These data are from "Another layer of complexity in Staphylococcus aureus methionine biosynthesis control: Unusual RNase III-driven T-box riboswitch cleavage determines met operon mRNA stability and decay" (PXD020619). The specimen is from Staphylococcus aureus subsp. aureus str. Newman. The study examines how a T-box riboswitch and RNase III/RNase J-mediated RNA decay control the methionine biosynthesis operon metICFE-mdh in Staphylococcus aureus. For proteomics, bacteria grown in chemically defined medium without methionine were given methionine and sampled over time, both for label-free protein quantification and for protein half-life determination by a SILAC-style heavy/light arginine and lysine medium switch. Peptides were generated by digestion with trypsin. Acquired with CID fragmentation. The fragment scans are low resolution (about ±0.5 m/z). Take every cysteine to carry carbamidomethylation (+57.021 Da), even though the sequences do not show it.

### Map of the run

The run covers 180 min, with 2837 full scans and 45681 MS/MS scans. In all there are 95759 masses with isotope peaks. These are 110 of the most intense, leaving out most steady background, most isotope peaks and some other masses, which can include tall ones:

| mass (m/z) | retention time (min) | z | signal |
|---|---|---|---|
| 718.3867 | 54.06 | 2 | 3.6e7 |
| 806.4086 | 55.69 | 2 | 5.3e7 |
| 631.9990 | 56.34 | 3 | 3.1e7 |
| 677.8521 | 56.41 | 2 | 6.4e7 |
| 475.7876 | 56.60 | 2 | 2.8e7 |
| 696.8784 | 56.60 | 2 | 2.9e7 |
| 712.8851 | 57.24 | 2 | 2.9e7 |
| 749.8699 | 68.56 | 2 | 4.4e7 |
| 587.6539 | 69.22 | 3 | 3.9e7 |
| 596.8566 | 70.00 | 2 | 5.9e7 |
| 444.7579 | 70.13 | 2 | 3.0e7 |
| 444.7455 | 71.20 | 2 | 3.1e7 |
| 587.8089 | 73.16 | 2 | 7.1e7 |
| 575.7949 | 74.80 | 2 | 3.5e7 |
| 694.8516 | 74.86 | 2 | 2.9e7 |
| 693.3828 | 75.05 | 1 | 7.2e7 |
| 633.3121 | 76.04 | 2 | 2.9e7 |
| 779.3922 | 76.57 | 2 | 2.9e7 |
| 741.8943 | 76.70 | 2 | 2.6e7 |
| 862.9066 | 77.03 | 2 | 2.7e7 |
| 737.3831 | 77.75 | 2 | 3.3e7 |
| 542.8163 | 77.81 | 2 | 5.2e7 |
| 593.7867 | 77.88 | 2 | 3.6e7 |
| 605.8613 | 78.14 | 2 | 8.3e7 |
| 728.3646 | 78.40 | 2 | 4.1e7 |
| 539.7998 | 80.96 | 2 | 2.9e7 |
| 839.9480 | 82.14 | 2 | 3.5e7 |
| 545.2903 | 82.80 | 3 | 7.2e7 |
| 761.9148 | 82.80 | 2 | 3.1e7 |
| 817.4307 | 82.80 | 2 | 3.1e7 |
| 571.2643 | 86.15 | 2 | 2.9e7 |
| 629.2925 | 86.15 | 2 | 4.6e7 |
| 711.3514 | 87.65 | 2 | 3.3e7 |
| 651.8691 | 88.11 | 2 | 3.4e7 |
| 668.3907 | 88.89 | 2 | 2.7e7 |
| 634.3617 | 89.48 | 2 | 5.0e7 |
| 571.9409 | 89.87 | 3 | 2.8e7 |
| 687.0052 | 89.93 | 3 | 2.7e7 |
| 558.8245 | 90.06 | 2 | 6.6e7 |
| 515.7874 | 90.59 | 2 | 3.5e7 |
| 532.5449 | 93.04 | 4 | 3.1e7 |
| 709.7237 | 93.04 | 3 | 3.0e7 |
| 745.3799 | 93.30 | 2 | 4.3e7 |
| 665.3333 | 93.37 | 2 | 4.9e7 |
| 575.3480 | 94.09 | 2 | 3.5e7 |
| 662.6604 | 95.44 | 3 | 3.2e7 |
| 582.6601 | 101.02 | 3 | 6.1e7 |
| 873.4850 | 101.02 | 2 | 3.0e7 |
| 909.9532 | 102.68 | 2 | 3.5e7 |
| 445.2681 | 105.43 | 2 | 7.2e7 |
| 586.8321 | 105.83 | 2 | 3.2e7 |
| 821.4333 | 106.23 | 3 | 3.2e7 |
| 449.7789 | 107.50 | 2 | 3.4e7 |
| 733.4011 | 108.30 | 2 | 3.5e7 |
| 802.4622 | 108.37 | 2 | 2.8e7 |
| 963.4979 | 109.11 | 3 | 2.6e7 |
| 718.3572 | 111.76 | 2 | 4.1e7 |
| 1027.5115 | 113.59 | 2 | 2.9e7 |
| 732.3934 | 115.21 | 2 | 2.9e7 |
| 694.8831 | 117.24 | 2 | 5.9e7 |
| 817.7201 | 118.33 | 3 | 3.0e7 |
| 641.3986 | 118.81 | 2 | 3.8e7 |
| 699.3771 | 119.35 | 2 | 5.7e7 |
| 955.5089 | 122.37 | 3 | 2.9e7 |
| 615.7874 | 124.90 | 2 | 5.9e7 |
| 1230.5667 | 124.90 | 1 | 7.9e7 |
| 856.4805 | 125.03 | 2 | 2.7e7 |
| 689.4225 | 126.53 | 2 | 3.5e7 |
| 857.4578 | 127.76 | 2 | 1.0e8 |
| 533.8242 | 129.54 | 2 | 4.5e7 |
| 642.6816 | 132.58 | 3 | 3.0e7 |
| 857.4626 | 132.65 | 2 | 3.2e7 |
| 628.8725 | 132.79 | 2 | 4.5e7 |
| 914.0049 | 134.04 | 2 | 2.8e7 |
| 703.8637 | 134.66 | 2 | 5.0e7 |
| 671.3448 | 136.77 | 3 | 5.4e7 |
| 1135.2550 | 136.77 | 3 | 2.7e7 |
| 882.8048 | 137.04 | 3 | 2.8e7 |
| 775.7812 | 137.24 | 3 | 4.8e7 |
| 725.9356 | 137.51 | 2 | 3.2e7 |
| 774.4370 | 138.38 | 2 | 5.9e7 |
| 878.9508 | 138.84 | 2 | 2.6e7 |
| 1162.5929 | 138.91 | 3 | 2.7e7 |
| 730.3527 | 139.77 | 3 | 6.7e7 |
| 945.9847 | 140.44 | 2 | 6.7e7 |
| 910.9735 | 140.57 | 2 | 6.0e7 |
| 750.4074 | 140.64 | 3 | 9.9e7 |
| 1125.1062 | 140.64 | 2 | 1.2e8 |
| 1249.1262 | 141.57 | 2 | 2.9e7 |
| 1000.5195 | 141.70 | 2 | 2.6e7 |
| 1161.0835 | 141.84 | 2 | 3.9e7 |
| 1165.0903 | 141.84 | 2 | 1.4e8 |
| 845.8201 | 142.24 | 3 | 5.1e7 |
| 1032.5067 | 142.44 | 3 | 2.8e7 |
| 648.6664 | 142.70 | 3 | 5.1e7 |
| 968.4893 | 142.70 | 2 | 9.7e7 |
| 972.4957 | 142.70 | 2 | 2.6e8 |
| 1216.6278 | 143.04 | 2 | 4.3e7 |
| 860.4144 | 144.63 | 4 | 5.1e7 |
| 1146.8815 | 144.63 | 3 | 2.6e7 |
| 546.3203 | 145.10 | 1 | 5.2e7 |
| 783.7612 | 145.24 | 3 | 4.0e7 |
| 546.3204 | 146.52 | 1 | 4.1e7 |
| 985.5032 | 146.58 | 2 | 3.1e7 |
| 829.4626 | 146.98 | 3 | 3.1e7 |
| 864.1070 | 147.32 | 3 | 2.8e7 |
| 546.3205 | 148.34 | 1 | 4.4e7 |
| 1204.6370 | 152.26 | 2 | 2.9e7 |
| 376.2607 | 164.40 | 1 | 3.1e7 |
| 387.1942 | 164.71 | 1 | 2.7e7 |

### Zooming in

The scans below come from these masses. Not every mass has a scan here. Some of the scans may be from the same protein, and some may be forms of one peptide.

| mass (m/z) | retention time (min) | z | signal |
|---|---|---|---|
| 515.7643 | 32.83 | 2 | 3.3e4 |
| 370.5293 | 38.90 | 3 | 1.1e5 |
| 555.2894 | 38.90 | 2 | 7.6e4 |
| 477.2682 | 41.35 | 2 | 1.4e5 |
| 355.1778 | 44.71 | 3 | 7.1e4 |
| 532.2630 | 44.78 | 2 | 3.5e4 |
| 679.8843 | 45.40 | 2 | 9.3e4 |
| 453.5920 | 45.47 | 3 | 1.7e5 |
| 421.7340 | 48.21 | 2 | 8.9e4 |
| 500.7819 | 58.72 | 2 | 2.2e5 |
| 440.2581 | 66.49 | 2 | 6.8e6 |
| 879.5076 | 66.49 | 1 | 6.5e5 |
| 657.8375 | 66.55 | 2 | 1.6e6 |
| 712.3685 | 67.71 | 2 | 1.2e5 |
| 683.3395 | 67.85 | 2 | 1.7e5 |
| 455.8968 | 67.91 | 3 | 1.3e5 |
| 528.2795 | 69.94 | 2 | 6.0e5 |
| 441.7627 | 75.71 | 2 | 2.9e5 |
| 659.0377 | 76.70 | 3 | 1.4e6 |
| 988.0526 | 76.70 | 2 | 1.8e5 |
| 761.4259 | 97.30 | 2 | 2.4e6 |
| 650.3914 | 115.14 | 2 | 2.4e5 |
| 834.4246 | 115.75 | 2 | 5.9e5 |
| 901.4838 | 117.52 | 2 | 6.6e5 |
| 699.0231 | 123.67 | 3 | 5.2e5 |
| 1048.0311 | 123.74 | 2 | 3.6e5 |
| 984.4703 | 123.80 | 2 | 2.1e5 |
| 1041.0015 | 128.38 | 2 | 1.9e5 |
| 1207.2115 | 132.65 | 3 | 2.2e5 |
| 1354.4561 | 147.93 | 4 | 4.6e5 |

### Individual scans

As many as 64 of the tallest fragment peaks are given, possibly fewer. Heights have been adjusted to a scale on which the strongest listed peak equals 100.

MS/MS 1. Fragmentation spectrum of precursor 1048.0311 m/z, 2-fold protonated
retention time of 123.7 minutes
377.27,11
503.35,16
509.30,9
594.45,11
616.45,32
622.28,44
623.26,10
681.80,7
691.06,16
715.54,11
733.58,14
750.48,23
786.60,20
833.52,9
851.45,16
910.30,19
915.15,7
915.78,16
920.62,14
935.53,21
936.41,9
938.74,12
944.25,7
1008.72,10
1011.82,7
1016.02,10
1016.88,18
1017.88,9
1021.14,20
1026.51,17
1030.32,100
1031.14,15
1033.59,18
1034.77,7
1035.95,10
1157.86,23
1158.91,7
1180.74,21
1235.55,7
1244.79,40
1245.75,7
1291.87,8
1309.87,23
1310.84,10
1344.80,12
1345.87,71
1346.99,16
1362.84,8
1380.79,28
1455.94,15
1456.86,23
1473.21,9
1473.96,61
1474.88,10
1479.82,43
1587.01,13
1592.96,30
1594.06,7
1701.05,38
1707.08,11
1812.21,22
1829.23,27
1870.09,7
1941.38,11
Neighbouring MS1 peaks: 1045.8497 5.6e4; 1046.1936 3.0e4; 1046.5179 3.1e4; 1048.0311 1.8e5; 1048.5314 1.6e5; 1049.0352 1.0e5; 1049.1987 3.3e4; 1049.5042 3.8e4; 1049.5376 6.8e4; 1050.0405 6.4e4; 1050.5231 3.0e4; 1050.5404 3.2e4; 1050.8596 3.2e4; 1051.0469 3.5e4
Call: HEQNIQTSIEEAVLNYAK[Label:13C(6)15N(2)] [99%]
Fragment assignments:
| m/z | ion |
|---|---|
| 1345.87 | y12 |
| 1473.96 | y13 |
| 1479.82 | b13 |
| 1244.79 | y11 |
| 1701.05 | y15 |
| 616.45 | y5 |
| 1592.96 | b14 |
| 1380.79 | b12 |
| 1829.23 | y16 |
| 1456.86 | y13-NH3 |
| 1309.87 | b11 |
| 750.48 | b6 |
| 1157.86 | y10 |
| 1180.74 | b10 |
| 786.60 | y7 |
| 1033.59 | b9-H2O |
| 691.06 | b12++ |
| 503.35 | y4 |
| 851.45 | b7 |
| 1346.99 | y12 13C |
| 915.78 | y8 |
| 1455.94 | y13-H2O |
| 733.58 | b6-NH3 |
| 920.62 | b8-H2O |
| 1587.01 | y14 |
| 938.74 | b8 |
| 715.54 | y6 |
| 377.27 | b3-H2O |
| 1707.08 | b15 |
| 594.45 | a5 |
| 1310.84 | b11 13C |
| 1474.88 | y13 13C |
| 833.52 | b7-H2O |
| 509.30 | b4 |
| 1362.84 | b12-H2O |
| 915.15 | y16++ |
| 1870.09 | b16 |
| 1594.06 | b14 13C |
| 1245.75 | y11 13C |
| 1158.91 | y10 13C |

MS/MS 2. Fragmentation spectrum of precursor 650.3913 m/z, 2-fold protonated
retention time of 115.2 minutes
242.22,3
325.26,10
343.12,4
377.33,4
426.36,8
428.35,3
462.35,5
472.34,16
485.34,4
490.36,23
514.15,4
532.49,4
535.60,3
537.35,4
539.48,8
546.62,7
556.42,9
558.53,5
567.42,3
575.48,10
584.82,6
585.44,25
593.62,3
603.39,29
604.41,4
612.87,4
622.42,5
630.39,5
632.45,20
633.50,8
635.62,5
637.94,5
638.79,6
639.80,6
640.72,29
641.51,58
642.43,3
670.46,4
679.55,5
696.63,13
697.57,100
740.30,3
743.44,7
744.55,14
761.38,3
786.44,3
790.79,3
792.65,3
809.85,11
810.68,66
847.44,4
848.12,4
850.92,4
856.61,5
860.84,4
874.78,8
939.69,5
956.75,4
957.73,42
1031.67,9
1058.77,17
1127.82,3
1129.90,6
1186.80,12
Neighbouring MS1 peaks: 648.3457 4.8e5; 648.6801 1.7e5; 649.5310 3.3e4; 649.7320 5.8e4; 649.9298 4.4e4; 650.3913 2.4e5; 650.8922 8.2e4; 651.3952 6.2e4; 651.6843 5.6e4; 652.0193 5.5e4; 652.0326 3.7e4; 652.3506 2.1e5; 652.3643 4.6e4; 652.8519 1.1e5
Call: IGATFIGTLTGLK[Label:13C(6)15N(2)] [50%] / LGATFIGTLTGLK[Label:13C(6)15N(2)] [50%]
These differ only by I and L, which have the same mass.
Fragment assignments for the first candidate:
| m/z | ion |
|---|---|
| 697.57 | y7 |
| 810.68 | y8 |
| 641.51 | precursor-H2O++ |
| 957.73 | y9 |
| 603.39 | b6 |
| 585.44 | b6-H2O |
| 490.36 | b5 |
| 632.45 | a7 |
| 1058.77 | y10 |
| 472.34 | b5-H2O |
| 744.55 | b8-NH3 |
| 1186.80 | y12 |
| 575.48 | a6 |
| 325.26 | b4-H2O or y3 |
| 556.42 | y11-H2O++ |
| 426.36 | y4 |
| 539.48 | y5 |
| 743.44 | b8-H2O |
| 1129.90 | y11 |
| 622.42 | y6-H2O |
| 462.35 | a5 |
| 939.69 | y9-H2O |
| 679.55 | y7-H2O |
| 856.61 | b9-H2O |
| 604.41 | b6 13C |
| 242.22 | b3 |
| 1127.82 | b12-H2O |
| 792.65 | y8-H2O |

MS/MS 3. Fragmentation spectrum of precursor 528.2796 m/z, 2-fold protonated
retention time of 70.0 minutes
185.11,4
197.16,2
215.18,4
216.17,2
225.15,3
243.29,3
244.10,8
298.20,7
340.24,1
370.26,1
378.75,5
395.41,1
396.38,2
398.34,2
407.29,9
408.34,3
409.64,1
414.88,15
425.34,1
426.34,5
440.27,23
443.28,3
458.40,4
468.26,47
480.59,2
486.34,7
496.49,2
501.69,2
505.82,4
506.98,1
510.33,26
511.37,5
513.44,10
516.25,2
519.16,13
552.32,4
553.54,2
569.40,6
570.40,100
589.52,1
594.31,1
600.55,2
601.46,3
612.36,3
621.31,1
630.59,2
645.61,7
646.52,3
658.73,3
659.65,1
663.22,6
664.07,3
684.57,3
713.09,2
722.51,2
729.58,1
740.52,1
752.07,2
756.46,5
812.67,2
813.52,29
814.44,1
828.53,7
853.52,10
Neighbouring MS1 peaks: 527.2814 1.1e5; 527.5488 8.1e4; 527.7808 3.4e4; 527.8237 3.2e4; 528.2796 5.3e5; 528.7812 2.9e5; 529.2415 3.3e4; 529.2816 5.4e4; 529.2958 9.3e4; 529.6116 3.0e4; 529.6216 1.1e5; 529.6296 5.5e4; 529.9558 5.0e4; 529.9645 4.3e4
Call: EIGWGSQIR[Label:13C(6)15N(4)] [99%]
Fragment assignments:
| m/z | ion |
|---|---|
| 570.40 | y5 |
| 468.26 | b4-H2O |
| 813.52 | y7 |
| 519.16 | precursor-H2O++ |
| 513.44 | y4 |
| 853.52 | b8-H2O |
| 407.29 | y7++ |
| 298.20 | y2 |
| 486.34 | b4 |
| 378.75 | y6++ |
| 426.34 | y3 |
| 756.46 | y6 |
| 215.18 | a2 |
| 552.32 | y5-H2O |
| 185.11 | y1 |
| 612.36 | b6-H2O |
| 243.29 | b2 |
| 225.15 | b2-H2O |
| 814.44 | y7 13C |

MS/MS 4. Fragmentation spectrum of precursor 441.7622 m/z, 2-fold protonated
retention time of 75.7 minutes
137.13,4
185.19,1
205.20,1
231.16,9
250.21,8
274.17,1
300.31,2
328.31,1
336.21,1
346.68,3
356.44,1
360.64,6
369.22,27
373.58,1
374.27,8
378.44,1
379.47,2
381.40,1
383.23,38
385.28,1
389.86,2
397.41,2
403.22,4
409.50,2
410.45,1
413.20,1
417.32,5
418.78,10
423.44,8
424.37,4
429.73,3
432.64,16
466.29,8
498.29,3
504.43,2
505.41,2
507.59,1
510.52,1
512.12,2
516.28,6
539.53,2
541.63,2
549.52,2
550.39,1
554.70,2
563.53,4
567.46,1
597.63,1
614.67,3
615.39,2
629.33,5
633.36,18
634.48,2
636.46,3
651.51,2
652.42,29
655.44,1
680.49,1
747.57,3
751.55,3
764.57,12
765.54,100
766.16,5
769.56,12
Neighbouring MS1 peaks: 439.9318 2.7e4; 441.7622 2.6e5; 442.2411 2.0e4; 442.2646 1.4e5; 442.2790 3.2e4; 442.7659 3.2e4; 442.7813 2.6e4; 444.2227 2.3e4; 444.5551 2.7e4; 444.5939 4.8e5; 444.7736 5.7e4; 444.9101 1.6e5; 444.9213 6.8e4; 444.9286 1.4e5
Call: IK[Label:13C(6)15N(2)]ESWLV [99%]
Fragment assignments:
| m/z | ion |
|---|---|
| 765.54 | b6 |
| 383.23 | b6++ |
| 652.42 | b5 |
| 633.36 | y5 |
| 432.64 | precursor-H2O++ |
| 769.56 | y6 |
| 231.16 | y2 |
| 374.27 | b6-H2O++ |
| 250.21 | b2 |
| 466.29 | b4 |
| 417.32 | y3 |
| 747.57 | b6-H2O |
| 751.55 | y6-H2O |
| 615.39 | y5-H2O |
| 504.43 | y4 |

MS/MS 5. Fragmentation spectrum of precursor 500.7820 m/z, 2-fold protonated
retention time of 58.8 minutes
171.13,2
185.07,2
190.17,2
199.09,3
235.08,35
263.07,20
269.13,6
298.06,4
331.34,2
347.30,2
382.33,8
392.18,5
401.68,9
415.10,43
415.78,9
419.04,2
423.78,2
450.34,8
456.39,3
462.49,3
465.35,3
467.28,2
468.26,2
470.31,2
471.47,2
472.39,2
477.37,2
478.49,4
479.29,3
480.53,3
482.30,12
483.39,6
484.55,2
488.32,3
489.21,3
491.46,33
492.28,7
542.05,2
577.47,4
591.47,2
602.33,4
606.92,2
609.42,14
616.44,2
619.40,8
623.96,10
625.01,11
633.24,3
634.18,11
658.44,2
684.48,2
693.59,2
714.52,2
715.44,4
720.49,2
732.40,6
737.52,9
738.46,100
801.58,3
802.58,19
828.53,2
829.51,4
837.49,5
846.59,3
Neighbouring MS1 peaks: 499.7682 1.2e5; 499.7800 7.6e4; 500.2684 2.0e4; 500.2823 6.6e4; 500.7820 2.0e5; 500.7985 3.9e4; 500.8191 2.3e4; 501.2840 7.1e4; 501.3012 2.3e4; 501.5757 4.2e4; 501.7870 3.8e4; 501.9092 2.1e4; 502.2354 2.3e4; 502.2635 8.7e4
Call: YVENILNK[Label:13C(6)15N(2)] [99%]
Fragment assignments:
| m/z | ion |
|---|---|
| 738.46 | y6 |
| 235.08 | a2 |
| 491.46 | precursor-H2O++ |
| 263.07 | b2 |
| 609.42 | y5 |
| 619.40 | b5 |
| 382.33 | y3 |
| 269.13 | y2 |
| 732.40 | b6 |
| 392.18 | b3 |
| 837.49 | y7 |
| 602.33 | b5-NH3 |
| 715.44 | b6-NH3 |
| 829.51 | b7-NH3 |
| 720.49 | y6-H2O |
| 828.53 | b7-H2O |
| 477.37 | y4-H2O |

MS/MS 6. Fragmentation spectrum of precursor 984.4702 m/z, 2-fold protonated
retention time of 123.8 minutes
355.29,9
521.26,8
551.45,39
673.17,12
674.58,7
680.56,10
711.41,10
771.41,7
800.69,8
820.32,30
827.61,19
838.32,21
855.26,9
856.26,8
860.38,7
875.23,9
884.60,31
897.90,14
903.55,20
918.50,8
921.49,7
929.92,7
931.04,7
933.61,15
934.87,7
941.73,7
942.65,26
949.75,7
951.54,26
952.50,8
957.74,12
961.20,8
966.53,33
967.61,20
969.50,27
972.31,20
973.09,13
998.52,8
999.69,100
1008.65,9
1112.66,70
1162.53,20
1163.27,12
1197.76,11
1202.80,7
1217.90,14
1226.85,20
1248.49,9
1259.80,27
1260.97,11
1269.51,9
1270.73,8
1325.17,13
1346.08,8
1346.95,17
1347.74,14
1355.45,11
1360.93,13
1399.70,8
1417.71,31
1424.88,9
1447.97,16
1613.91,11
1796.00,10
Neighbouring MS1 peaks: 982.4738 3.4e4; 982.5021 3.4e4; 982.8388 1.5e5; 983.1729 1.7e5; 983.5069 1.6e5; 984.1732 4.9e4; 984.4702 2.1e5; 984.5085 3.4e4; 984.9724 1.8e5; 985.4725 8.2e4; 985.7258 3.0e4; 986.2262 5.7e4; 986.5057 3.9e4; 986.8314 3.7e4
Call: SLCCSTFLGDFEPVSIK[Label:13C(6)15N(2)] [99%]
Fragment assignments:
| m/z | ion |
|---|---|
| 999.69 | y9 |
| 1112.66 | y10 |
| 551.45 | y5 |
| 1417.71 | b12 |
| 884.60 | y15++ |
| 1259.80 | y11 |
| 969.50 | b8 |
| 942.65 | y8 |
| 951.54 | b8-H2O |
| 838.32 | b7-H2O |
| 827.61 | y7 |
| 1447.97 | y13 |
| 1360.93 | y12 |
| 1613.91 | b14 |
| 1260.97 | y11 13C |
| 1796.00 | b16-H2O |
| 680.56 | y6 |
| 355.29 | y3 |
| 1399.70 | b12-H2O |
| 998.52 | a9 |
| 521.26 | b4 |
| 952.50 | b8-H2O 13C |

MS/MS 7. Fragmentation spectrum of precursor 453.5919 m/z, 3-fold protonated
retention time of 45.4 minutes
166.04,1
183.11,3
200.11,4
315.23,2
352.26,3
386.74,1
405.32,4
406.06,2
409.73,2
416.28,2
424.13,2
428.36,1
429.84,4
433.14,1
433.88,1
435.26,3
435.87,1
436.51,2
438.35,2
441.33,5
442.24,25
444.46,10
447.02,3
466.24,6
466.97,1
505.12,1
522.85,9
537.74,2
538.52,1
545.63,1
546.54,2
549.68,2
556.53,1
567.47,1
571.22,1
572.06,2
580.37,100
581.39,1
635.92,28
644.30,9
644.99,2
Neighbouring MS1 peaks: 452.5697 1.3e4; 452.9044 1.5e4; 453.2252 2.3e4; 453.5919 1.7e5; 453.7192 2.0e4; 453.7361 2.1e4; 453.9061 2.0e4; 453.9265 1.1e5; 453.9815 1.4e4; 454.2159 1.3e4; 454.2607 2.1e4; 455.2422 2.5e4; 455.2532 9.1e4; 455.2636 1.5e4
Call: AQDIIDK[Label:13C(6)15N(2)]NNALK[Label:13C(6)15N(2)] [99%]
Fragment assignments:
| m/z | ion |
|---|---|
| 580.37 | y10++ |
| 522.85 | y9++ |
| 644.30 | y11++ |
| 466.24 | y8++ |
| 200.11 | b2 |
| 352.26 | y6++ |
| 183.11 | b2-NH3 |
| 435.26 | y4-H2O |
| 546.54 | b10++ |
| 409.73 | y7++ |

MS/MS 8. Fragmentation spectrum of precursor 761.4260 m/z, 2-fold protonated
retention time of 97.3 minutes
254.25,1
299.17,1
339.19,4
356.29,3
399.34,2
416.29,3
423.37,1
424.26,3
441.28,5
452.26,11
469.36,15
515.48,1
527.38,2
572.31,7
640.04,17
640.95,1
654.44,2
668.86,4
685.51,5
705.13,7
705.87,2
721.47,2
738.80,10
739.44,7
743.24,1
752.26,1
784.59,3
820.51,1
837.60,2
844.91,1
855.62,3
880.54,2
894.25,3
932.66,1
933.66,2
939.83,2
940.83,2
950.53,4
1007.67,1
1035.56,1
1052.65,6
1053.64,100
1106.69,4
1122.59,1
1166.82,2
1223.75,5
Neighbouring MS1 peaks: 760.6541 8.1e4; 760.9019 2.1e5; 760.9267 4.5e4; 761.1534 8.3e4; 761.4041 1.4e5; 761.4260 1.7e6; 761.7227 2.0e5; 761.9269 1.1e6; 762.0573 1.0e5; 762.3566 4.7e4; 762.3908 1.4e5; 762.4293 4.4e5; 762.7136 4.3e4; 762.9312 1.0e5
Call: no reliable match

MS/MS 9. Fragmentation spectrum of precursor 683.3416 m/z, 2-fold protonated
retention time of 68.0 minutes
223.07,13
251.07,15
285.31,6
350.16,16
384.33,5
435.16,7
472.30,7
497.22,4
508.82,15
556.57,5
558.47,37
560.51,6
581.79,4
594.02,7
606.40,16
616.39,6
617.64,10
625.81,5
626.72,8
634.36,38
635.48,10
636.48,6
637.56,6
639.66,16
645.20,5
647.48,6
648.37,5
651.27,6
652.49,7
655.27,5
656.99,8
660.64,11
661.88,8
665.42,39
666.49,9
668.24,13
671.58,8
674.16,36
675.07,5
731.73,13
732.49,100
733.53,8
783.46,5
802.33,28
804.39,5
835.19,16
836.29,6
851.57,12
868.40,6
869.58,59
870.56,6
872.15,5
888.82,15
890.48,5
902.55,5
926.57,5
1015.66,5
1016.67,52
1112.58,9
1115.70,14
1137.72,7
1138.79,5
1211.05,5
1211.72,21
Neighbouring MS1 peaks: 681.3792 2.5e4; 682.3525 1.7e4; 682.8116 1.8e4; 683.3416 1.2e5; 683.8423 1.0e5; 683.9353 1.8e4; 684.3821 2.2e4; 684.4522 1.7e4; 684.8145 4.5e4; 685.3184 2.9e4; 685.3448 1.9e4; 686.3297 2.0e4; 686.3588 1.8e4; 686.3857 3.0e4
Call: SYVFHPYSMVK[Label:13C(6)15N(2)] [99%]
Fragment assignments:
| m/z | ion |
|---|---|
| 732.49 | y6 |
| 869.58 | y7 |
| 1016.67 | y8 |
| 634.36 | b5 |
| 558.47 | y9++ |
| 674.16 | precursor-H2O++ |
| 1211.72 | b10 |
| 350.16 | b3 |
| 606.40 | a5 or b10++ |
| 508.82 | y8++ |
| 251.07 | b2 |
| 1115.70 | y9 |
| 851.57 | y7-H2O |
| 635.48 | y5 |
| 1112.58 | b9 |
| 733.53 | y6 13C |
| 472.30 | y4 |
| 870.56 | y7 13C |
| 616.39 | b5-H2O |
| 497.22 | b4 |

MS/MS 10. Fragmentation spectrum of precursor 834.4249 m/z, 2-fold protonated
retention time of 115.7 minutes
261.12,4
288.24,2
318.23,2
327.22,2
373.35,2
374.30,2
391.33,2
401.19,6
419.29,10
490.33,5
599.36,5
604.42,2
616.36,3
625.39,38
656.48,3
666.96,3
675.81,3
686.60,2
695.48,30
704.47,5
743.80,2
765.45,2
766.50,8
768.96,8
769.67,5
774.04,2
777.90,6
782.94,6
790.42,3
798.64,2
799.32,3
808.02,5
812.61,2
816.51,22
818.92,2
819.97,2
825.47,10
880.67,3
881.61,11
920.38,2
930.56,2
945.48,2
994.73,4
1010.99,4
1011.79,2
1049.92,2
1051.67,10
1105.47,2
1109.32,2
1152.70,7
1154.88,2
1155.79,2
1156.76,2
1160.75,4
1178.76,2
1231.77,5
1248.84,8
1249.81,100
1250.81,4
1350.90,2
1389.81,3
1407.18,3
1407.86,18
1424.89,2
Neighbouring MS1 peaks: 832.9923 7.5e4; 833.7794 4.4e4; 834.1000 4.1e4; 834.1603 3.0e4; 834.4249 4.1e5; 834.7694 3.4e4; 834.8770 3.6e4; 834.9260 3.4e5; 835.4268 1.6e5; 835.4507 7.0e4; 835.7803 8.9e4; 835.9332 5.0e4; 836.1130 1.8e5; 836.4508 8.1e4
Call: LFGTPTGLDFEYTAK[Label:13C(6)15N(2)] [99%]
Fragment assignments:
| m/z | ion |
|---|---|
| 1249.81 | y11 |
| 625.39 | y11++ |
| 695.48 | y13-H2O++ |
| 1407.86 | y13 |
| 881.61 | y7 |
| 1051.67 | y9 |
| 419.29 | b4 |
| 825.47 | precursor-H2O++ |
| 766.50 | y6 |
| 1152.70 | y10 |
| 704.47 | y13++ |
| 490.33 | y4 |
| 599.36 | b6-H2O |
| 1231.77 | y11-H2O |
| 994.73 | y8 |
| 1250.81 | y11 13C |
| 1160.75 | b11-H2O |
| 261.12 | b2 |
| 656.48 | b7-H2O |
| 1389.81 | y13-H2O |
| 1178.76 | b11 |
| 327.22 | y3 |
| 1350.90 | y12 |

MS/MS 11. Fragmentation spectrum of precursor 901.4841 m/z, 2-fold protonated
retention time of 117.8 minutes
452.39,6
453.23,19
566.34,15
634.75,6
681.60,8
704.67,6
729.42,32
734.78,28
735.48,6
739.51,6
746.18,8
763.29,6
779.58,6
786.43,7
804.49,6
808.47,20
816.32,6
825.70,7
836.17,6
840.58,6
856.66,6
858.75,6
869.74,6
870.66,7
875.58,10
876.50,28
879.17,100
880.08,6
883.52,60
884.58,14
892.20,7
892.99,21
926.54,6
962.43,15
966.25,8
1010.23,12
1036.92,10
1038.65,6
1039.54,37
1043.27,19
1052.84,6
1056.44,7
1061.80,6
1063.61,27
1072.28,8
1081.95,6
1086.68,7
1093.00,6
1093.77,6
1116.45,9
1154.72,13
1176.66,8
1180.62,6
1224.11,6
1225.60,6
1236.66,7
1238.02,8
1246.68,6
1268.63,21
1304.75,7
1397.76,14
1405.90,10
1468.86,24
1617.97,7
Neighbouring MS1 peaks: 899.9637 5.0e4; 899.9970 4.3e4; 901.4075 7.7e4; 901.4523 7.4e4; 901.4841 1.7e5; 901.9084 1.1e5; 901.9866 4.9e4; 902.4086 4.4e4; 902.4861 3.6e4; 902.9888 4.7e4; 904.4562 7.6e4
Call: IIAVTQLTSTTEDMLR[Label:13C(6)15N(4)] [90%]
Fragment assignments:
| m/z | ion |
|---|---|
| 1063.61 | y9 |
| 962.43 | y8 |
| 875.58 | y7 |
| 1405.90 | y12 |
| 1176.66 | y10 |
| 1617.97 | b15 |
| 1304.75 | y11 |
| 840.58 | b8 |
| 739.51 | b7 |

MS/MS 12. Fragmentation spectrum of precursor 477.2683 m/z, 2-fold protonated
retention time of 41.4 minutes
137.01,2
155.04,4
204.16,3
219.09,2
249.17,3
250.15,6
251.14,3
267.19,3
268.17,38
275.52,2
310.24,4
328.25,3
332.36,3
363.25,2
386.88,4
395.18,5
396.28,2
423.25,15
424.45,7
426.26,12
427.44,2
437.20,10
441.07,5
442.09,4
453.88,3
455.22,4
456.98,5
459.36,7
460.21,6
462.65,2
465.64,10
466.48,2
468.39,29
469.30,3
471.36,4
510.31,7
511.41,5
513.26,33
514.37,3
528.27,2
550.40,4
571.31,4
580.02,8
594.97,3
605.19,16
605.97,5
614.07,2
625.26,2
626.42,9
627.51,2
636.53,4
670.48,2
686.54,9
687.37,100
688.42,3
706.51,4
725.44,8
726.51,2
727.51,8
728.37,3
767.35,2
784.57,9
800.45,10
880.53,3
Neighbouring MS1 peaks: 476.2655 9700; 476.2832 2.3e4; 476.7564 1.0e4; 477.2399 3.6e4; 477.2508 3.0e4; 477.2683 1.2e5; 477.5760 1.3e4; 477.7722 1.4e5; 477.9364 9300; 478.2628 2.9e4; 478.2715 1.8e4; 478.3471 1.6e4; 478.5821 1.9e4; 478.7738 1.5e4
Call: EVVISPGSR[Label:13C(6)15N(4)] [99%]
Fragment assignments:
| m/z | ion |
|---|---|
| 513.26 | y5 |
| 468.39 | precursor-H2O++ |
| 423.25 | b4-H2O |
| 426.26 | y4 |
| 626.42 | y6 |
| 725.44 | y7 |
| 510.31 | b5-H2O |
| 310.24 | b3-H2O |
| 514.37 | y5 13C |
| 328.25 | b3 |
| 427.44 | y4 13C |
| 726.51 | y7 13C |
| 528.27 | b5 |
| 627.51 | y6 13C |

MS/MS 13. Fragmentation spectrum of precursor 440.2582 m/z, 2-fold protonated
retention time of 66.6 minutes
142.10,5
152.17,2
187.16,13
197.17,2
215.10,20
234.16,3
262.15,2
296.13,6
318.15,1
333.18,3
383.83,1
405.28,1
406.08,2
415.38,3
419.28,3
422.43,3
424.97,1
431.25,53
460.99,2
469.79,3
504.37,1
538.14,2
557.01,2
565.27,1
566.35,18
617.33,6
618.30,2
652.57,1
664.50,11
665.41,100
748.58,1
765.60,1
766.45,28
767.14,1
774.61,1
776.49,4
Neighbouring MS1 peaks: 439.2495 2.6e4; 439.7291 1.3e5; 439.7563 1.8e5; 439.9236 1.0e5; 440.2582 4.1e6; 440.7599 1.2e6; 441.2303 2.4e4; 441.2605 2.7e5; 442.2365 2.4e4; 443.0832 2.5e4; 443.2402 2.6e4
Call: ITVFTYK[Label:13C(6)15N(2)] [99%]
Fragment assignments:
| m/z | ion |
|---|---|
| 665.41 | y5 |
| 431.25 | precursor-H2O++ |
| 766.45 | y6 |
| 215.10 | b2 |
| 566.35 | y4 |
| 187.16 | a2 |
| 296.13 | b3-H2O |
| 333.18 | y5++ |
| 419.28 | y3 |

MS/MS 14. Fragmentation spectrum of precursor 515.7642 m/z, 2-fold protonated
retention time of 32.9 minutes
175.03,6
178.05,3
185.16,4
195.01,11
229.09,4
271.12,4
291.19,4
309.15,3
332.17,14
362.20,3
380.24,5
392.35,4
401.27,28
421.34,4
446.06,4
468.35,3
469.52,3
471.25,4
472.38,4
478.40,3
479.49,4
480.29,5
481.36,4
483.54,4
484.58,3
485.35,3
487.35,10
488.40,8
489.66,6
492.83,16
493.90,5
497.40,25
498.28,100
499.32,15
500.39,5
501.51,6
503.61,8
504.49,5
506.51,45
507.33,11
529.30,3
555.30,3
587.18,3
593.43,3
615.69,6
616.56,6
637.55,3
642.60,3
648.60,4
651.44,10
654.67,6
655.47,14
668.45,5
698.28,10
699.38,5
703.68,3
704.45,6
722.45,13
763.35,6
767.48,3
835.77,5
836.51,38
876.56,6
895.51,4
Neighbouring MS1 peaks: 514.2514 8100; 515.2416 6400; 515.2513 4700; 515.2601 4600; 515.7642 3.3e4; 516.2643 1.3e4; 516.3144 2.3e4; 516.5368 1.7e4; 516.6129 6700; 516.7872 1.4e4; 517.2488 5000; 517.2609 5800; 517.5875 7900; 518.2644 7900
Call: GHNAYGYLK[Label:13C(6)15N(2)] [99%]
Fragment assignments:
| m/z | ion |
|---|---|
| 506.51 | precursor-H2O++ |
| 836.51 | y7 |
| 722.45 | y6 |
| 195.01 | b2 |
| 487.35 | y8++ |
| 651.44 | y5 |
| 488.40 | y4 |
| 704.45 | y6-H2O |
| 876.56 | b8 |
| 763.35 | b7 |
| 380.24 | b4 |
| 291.19 | b3-H2O |
| 309.15 | b3 |
| 362.20 | b4-H2O |

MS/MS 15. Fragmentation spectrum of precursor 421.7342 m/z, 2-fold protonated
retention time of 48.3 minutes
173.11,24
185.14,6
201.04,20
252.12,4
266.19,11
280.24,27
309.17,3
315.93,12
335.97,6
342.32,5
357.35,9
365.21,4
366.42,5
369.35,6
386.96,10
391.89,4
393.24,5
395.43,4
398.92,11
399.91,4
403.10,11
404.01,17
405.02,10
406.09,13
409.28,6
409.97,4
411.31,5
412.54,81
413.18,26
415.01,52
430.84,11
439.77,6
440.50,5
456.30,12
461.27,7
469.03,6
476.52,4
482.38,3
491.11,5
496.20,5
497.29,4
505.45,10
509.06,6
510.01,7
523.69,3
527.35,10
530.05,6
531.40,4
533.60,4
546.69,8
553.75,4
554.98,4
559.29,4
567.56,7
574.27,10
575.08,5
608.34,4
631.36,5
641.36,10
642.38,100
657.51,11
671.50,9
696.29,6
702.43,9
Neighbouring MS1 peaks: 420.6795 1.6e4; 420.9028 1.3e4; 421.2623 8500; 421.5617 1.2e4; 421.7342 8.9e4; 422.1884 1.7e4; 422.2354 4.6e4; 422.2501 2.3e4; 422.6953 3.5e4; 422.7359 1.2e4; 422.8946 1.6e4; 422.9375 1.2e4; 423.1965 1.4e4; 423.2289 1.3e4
Call: SIDASALR[Label:13C(6)15N(4)] [50%] / SIDASAIR[Label:13C(6)15N(4)] [50%]
These differ only by I and L, which have the same mass.
Fragment assignments for the first candidate:
| m/z | ion |
|---|---|
| 642.38 | y6 |
| 412.54 | precursor-H2O++ |
| 280.24 | y2-H2O |
| 173.11 | a2 |
| 201.04 | b2 |
| 456.30 | y4 |
| 315.93 | b3 |
| 386.96 | b4 |
| 527.35 | y5 |
| 185.14 | y1 |

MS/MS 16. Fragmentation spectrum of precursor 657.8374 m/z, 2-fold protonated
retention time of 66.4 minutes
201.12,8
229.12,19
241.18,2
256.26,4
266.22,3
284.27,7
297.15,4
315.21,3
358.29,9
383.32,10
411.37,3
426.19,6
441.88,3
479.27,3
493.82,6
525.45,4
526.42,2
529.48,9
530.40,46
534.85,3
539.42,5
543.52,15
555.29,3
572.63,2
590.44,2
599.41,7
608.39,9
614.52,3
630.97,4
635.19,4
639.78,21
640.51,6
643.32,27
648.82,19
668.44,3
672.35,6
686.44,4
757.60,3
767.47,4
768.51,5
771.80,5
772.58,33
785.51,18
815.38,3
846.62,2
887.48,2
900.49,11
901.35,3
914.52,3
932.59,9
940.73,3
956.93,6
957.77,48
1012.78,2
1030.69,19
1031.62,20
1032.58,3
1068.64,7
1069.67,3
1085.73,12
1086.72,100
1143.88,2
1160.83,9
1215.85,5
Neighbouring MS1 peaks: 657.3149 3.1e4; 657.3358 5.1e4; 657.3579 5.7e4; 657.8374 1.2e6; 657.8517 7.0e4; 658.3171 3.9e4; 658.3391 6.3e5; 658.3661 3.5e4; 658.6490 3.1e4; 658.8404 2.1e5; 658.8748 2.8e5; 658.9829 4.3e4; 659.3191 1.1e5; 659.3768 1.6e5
Call: VEEGQEIFVEK[Label:13C(6)15N(2)] [99%]
Fragment assignments:
| m/z | ion |
|---|---|
| 1086.72 | y9 |
| 957.77 | y8 |
| 530.40 | y4 |
| 772.58 | y6 |
| 643.32 | y5 |
| 1031.62 | b9 |
| 229.12 | b2 |
| 648.82 | precursor-H2O++ |
| 785.51 | b7 |
| 900.49 | y7 |
| 383.32 | y3 |
| 358.29 | b3 |
| 1160.83 | b10 |
| 608.39 | y10++ |
| 932.59 | b8 |
| 1068.64 | y9-H2O |
| 284.27 | y2 |
| 672.35 | b6 |
| 768.51 | b7-NH3 |
| 1215.85 | y10 |
| 525.45 | b5-H2O |
| 767.47 | b7-H2O |
| 266.22 | y2-H2O |
| 1032.58 | b9 13C |
| 901.35 | y7 13C |
| 914.52 | b8-H2O |

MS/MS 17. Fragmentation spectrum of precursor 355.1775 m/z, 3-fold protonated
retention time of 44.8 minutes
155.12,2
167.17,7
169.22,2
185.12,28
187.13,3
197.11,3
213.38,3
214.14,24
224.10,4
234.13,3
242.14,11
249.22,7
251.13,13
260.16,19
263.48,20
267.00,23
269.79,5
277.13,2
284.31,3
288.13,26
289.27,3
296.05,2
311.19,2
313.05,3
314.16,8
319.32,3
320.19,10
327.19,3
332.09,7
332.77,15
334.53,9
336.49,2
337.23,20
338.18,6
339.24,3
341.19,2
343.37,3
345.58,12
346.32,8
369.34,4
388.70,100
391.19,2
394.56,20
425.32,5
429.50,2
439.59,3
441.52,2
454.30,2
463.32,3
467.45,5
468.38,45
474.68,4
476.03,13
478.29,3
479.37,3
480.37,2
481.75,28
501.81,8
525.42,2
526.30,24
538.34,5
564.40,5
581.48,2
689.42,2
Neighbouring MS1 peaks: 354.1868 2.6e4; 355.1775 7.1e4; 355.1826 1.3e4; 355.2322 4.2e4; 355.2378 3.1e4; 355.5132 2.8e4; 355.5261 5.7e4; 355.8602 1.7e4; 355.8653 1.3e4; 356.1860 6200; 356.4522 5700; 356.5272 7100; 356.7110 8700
Call: TWIHPDER[Label:13C(6)15N(4)] [99%]
Fragment assignments:
| m/z | ion |
|---|---|
| 388.70 | y6++ |
| 185.12 | y1 |
| 481.75 | y7++ |
| 288.13 | b2 |
| 526.30 | y4 |
| 263.48 | y4++ |
| 260.16 | a2 |
| 314.16 | y2 |
| 538.34 | b4 |

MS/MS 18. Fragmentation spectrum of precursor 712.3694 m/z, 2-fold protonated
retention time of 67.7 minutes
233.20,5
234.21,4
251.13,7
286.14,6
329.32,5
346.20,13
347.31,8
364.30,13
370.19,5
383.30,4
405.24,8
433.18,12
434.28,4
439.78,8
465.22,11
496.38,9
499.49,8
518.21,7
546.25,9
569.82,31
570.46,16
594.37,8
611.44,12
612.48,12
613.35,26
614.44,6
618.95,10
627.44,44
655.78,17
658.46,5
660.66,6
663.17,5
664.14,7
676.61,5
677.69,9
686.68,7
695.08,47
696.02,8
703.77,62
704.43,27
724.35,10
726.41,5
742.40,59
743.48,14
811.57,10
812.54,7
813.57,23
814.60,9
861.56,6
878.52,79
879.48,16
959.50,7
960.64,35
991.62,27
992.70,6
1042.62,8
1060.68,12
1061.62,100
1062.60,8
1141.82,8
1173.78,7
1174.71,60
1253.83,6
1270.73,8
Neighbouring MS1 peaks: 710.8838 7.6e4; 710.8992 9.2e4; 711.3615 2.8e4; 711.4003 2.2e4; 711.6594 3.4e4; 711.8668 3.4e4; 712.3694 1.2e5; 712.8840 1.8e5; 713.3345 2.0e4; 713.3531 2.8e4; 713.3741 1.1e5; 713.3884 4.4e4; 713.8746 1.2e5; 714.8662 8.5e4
Call: GIDFLK[Label:13C(6)15N(2)]ENENAR[Label:13C(6)15N(4)] [99%]
Fragment assignments:
| m/z | ion |
|---|---|
| 878.52 | y7 |
| 703.77 | precursor-H2O++ |
| 742.40 | y6 |
| 627.44 | y10++ |
| 569.82 | y9++ |
| 991.62 | y8 |
| 613.35 | y5 |
| 879.48 | y7 13C |
| 743.48 | y6 13C |
| 433.18 | b4 |
| 724.35 | y6-H2O |
| 811.57 | b7 |
| 546.25 | b5 |
| 496.38 | y8++ |
| 439.78 | y7++ |
| 499.49 | y4 |
| 405.24 | a4 |
| 614.44 | y5 13C |
| 1253.83 | y10 |
| 992.70 | y8 13C |
| 286.14 | b3 |
| 861.56 | y7-NH3 |
| 370.19 | y3 |
| 434.28 | b4 13C |

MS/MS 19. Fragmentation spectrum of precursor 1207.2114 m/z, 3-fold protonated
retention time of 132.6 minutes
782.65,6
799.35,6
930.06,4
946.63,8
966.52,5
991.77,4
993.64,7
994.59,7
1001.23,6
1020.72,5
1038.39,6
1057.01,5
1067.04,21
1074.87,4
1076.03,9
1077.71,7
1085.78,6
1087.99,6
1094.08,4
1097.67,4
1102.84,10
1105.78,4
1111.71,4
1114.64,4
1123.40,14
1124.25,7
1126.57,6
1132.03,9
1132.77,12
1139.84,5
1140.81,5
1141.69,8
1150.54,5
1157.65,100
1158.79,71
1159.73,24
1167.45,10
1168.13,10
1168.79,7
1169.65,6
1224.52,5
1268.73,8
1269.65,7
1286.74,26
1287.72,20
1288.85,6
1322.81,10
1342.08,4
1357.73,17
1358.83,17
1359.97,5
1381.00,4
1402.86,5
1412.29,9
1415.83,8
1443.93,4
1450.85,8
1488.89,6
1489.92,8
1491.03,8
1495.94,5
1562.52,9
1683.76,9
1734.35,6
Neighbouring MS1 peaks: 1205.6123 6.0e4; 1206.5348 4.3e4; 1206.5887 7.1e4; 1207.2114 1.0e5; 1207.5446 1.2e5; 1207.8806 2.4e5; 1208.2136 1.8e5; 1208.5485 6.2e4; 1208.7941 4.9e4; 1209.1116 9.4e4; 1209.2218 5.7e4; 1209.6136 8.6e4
Call: GSLDLENK[Label:13C(6)15N(2)]ETNIQEYEEMMAEPNFWDNQTK[Label:13C(6)15N(2)] [90%]
Fragment assignments:
| m/z | ion |
|---|---|
| 1157.65 | y9 |
| 1158.79 | y9 13C |
| 1286.74 | y10 |
| 1287.72 | y10 13C |
| 1357.73 | y11 |
| 1358.83 | y11 13C |
| 1123.40 | b19-H2O++ |
| 1167.45 | b20++ |
| 1322.81 | b12 |
| 1132.03 | b19++ |
| 946.63 | y7 |
| 1268.73 | y10-H2O |
| 1450.85 | b13 |
| 1085.78 | y17++ |
| 1488.89 | y12 |
| 1001.23 | b17++ |

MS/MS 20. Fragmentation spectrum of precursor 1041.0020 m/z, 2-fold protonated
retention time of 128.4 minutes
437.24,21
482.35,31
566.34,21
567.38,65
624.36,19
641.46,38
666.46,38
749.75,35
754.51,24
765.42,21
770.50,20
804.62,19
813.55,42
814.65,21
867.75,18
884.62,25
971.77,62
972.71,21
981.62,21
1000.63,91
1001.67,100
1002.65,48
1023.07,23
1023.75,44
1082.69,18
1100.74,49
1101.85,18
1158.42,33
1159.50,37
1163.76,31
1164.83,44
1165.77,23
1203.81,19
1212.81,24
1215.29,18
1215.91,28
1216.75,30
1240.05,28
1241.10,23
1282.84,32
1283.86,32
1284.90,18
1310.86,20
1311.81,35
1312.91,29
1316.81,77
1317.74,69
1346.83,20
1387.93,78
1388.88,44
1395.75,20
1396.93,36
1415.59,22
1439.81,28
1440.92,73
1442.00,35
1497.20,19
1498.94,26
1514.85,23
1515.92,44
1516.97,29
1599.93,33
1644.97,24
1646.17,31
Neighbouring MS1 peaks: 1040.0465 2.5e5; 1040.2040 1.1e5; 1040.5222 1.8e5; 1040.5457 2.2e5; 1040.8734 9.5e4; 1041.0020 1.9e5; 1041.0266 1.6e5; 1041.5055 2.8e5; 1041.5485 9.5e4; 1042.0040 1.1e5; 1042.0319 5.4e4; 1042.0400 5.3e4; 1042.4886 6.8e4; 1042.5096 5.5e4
Call: CYLEQATDESAFVGELIK[Label:13C(6)15N(2)] [99%]
Fragment assignments:
| m/z | ion |
|---|---|
| 1387.93 | y13 |
| 1316.81 | y12 |
| 1317.74 | y12 13C |
| 567.38 | y5 |
| 971.77 | y9 |
| 1100.74 | y10 |
| 1388.88 | y13 13C |
| 1515.92 | y14 |
| 813.55 | y7 |
| 666.46 | y6 |
| 1516.97 | y14 13C |
| 1215.91 | y11 |
| 1498.94 | y14-NH3 |
| 884.62 | y8 |
| 1644.97 | y15 |
| 1514.85 | b13 |
| 1415.59 | b12 |
| 814.65 | y7 13C |
| 566.34 | b4 |
| 972.71 | y9 13C |
| 437.24 | b3 |
| 981.62 | b8 |
| 765.42 | b6 |
| 1101.85 | y10 13C |
| 867.75 | y8-NH3 |
| 1082.69 | y10-H2O or a9 |

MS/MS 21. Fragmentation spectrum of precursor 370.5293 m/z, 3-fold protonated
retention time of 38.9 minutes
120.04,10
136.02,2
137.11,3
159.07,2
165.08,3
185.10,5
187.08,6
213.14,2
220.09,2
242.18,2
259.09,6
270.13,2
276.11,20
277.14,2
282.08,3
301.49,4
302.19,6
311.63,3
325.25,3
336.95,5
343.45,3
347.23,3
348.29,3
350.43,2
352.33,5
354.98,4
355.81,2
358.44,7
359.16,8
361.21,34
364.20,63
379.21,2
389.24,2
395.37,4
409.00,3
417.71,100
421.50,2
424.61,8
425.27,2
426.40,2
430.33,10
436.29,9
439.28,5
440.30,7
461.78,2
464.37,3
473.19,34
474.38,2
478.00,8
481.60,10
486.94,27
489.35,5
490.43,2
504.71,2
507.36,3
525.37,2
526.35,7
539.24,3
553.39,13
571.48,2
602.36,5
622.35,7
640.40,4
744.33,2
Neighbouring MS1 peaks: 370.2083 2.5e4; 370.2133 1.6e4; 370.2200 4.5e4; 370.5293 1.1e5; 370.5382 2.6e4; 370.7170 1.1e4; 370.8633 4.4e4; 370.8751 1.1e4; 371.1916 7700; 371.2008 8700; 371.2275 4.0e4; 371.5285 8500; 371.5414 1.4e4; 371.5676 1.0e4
Call: FQIVNEHGR[Label:13C(6)15N(4)] [99%]
Fragment assignments:
| m/z | ion |
|---|---|
| 417.71 | y7++ |
| 361.21 | y6++ or a3 |
| 276.11 | b2 |
| 120.04 | immonium F |
| 481.60 | y8++ |
| 622.35 | y5 |
| 602.36 | b5 |
| 185.10 | y1 |
| 242.18 | y2 |
| 389.24 | b3 |
| 379.21 | y3 |

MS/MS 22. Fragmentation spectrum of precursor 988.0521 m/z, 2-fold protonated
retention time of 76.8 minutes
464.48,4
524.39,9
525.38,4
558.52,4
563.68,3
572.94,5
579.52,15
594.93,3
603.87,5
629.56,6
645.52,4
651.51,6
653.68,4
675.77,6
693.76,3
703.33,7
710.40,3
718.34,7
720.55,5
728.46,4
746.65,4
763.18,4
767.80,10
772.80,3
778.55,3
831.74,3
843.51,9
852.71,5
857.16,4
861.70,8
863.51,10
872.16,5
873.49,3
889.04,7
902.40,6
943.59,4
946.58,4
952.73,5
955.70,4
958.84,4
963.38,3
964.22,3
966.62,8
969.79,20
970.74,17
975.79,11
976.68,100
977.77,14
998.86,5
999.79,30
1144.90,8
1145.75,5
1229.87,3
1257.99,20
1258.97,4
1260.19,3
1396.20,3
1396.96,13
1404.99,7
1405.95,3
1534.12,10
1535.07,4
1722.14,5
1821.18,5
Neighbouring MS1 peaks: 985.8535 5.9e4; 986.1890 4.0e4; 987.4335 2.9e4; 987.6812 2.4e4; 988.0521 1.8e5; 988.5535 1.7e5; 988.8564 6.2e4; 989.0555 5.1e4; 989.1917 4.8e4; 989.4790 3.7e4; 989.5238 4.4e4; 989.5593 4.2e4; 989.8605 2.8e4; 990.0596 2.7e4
Call: VVITR[Label:13C(6)15N(4)]PANDPALFESTVK[Label:13C(6)15N(2)] [99%]
Fragment assignments:
| m/z | ion |
|---|---|
| 976.68 | b9 |
| 999.79 | y9 |
| 1257.99 | b12 |
| 579.52 | b5 |
| 977.77 | b9 13C |
| 1396.96 | y13 |
| 1534.12 | b14 |
| 767.80 | b14++ |
| 843.51 | b8-H2O |
| 1144.90 | b11 |
| 861.70 | b8 |
| 1404.99 | b13 |
| 1821.18 | b17 |
| 1145.75 | b11 13C |
| 1722.14 | b16 |
| 1535.07 | b14 13C |
| 958.84 | b9-H2O |
| 1258.97 | b12 13C |
| 831.74 | y7 |
| 1405.95 | b13 13C |
| 1229.87 | a12 |

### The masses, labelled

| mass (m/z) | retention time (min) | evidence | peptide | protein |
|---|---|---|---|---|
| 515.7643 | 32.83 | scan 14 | GHNAYGYLK[Label:13C(6)15N(2)] | prfB |
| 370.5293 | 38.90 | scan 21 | FQIVNEHGR[Label:13C(6)15N(4)] | Uncharacterized protein (A0A0H3K9L8) |
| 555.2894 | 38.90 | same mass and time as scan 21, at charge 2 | FQIVNEHGR[Label:13C(6)15N(4)] | Uncharacterized protein (A0A0H3K9L8) |
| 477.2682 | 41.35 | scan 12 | EVVISPGSR[Label:13C(6)15N(4)] | menD |
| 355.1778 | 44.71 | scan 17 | TWIHPDER[Label:13C(6)15N(4)] | menD |
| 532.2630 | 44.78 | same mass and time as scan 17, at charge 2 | TWIHPDER[Label:13C(6)15N(4)] | menD |
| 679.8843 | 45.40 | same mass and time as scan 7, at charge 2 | AQDIIDK[Label:13C(6)15N(2)]NNALK[Label:13C(6)15N(2)] | prfB |
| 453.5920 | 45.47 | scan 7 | AQDIIDK[Label:13C(6)15N(2)]NNALK[Label:13C(6)15N(2)] | prfB |
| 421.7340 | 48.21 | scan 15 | SIDASALR[Label:13C(6)15N(4)] (I or L uncertain) | menD |
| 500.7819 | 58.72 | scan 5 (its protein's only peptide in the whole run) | YVENILNK[Label:13C(6)15N(2)] | ribB (rests on one peptide) |
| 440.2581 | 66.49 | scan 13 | ITVFTYK[Label:13C(6)15N(2)] | rplU |
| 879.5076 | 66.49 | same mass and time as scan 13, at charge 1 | ITVFTYK[Label:13C(6)15N(2)] | rplU |
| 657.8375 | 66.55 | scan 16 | VEEGQEIFVEK[Label:13C(6)15N(2)] | rplU |
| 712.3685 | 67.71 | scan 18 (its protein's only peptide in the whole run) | GIDFLK[Label:13C(6)15N(2)]ENENAR[Label:13C(6)15N(4)] | folP (rests on one peptide) |
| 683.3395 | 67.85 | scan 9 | SYVFHPYSMVK[Label:13C(6)15N(2)] | prfB |
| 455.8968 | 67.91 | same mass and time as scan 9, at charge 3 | SYVFHPYSMVK[Label:13C(6)15N(2)] | prfB |
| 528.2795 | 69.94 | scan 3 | EIGWGSQIR[Label:13C(6)15N(4)] | prfB |
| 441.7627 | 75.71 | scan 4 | IK[Label:13C(6)15N(2)]ESWLV | pyrF |
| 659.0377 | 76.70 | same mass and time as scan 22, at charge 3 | VVITR[Label:13C(6)15N(4)]PANDPALFESTVK[Label:13C(6)15N(2)] | Uncharacterized protein (A0A0H3K9L8) |
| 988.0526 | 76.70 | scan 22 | VVITR[Label:13C(6)15N(4)]PANDPALFESTVK[Label:13C(6)15N(2)] | Uncharacterized protein (A0A0H3K9L8) |
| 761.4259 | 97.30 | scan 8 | no label | - |
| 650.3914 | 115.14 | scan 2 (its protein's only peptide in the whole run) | IGATFIGTLTGLK[Label:13C(6)15N(2)] (I or L uncertain) | Haloacid dehalogenase-like hydrolase (A0A0H3K918) (rests on one peptide) |
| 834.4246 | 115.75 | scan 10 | LFGTPTGLDFEYTAK[Label:13C(6)15N(2)] | menD |
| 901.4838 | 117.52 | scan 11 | IIAVTQLTSTTEDMLR[Label:13C(6)15N(4)] | pyrF |
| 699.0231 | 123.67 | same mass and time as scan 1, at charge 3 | HEQNIQTSIEEAVLNYAK[Label:13C(6)15N(2)] | pyrF |
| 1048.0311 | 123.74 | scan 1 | HEQNIQTSIEEAVLNYAK[Label:13C(6)15N(2)] | pyrF |
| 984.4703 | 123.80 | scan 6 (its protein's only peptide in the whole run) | SLCCSTFLGDFEPVSIK[Label:13C(6)15N(2)] | Uncharacterized protein (A0A0H3K6D6) (rests on one peptide) |
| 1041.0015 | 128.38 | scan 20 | CYLEQATDESAFVGELIK[Label:13C(6)15N(2)] | menD |
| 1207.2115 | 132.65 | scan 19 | GSLDLENK[Label:13C(6)15N(2)]ETNIQEYEEMMAEPNFWDNQTK[Label:13C(6)15N(2)] | prfB |
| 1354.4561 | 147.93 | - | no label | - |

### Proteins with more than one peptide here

- Scans 1, 4 and 11: 3 peptides of Orotidine 5'-phosphate decarboxylase (pyrF, A6QGA5). These scans cover residues 110-143 and 224-230 of its 230 residues.
- Scans 3, 7, 9, 14 and 19: 5 peptides of Peptide chain release factor 2 (prfB, Q99VM1). These scans cover residues 22-63, 184-192 and 316-335 of its 369 residues.
- Scans 10, 12, 15, 17 and 20: 5 peptides of 2-succinyl-5-enolpyruvyl-6-hydroxy-3-cyclohexene-1-carboxylate synthase (menD, A6QFQ3). These scans cover residues 26-34, 50-57, 202-209, 360-377 and 487-501 of its 557 residues.
- Scans 13 and 16: 2 peptides of Large ribosomal subunit protein bL21 (rplU, A6QHI9). These scans cover residues 14-24 and 71-77 of its 102 residues.
- Scans 21 and 22: 2 peptides of Uncharacterized protein (NWMN_2002, A0A0H3K9L8). These scans cover residues 30-38 and 87-104 of its 167 residues.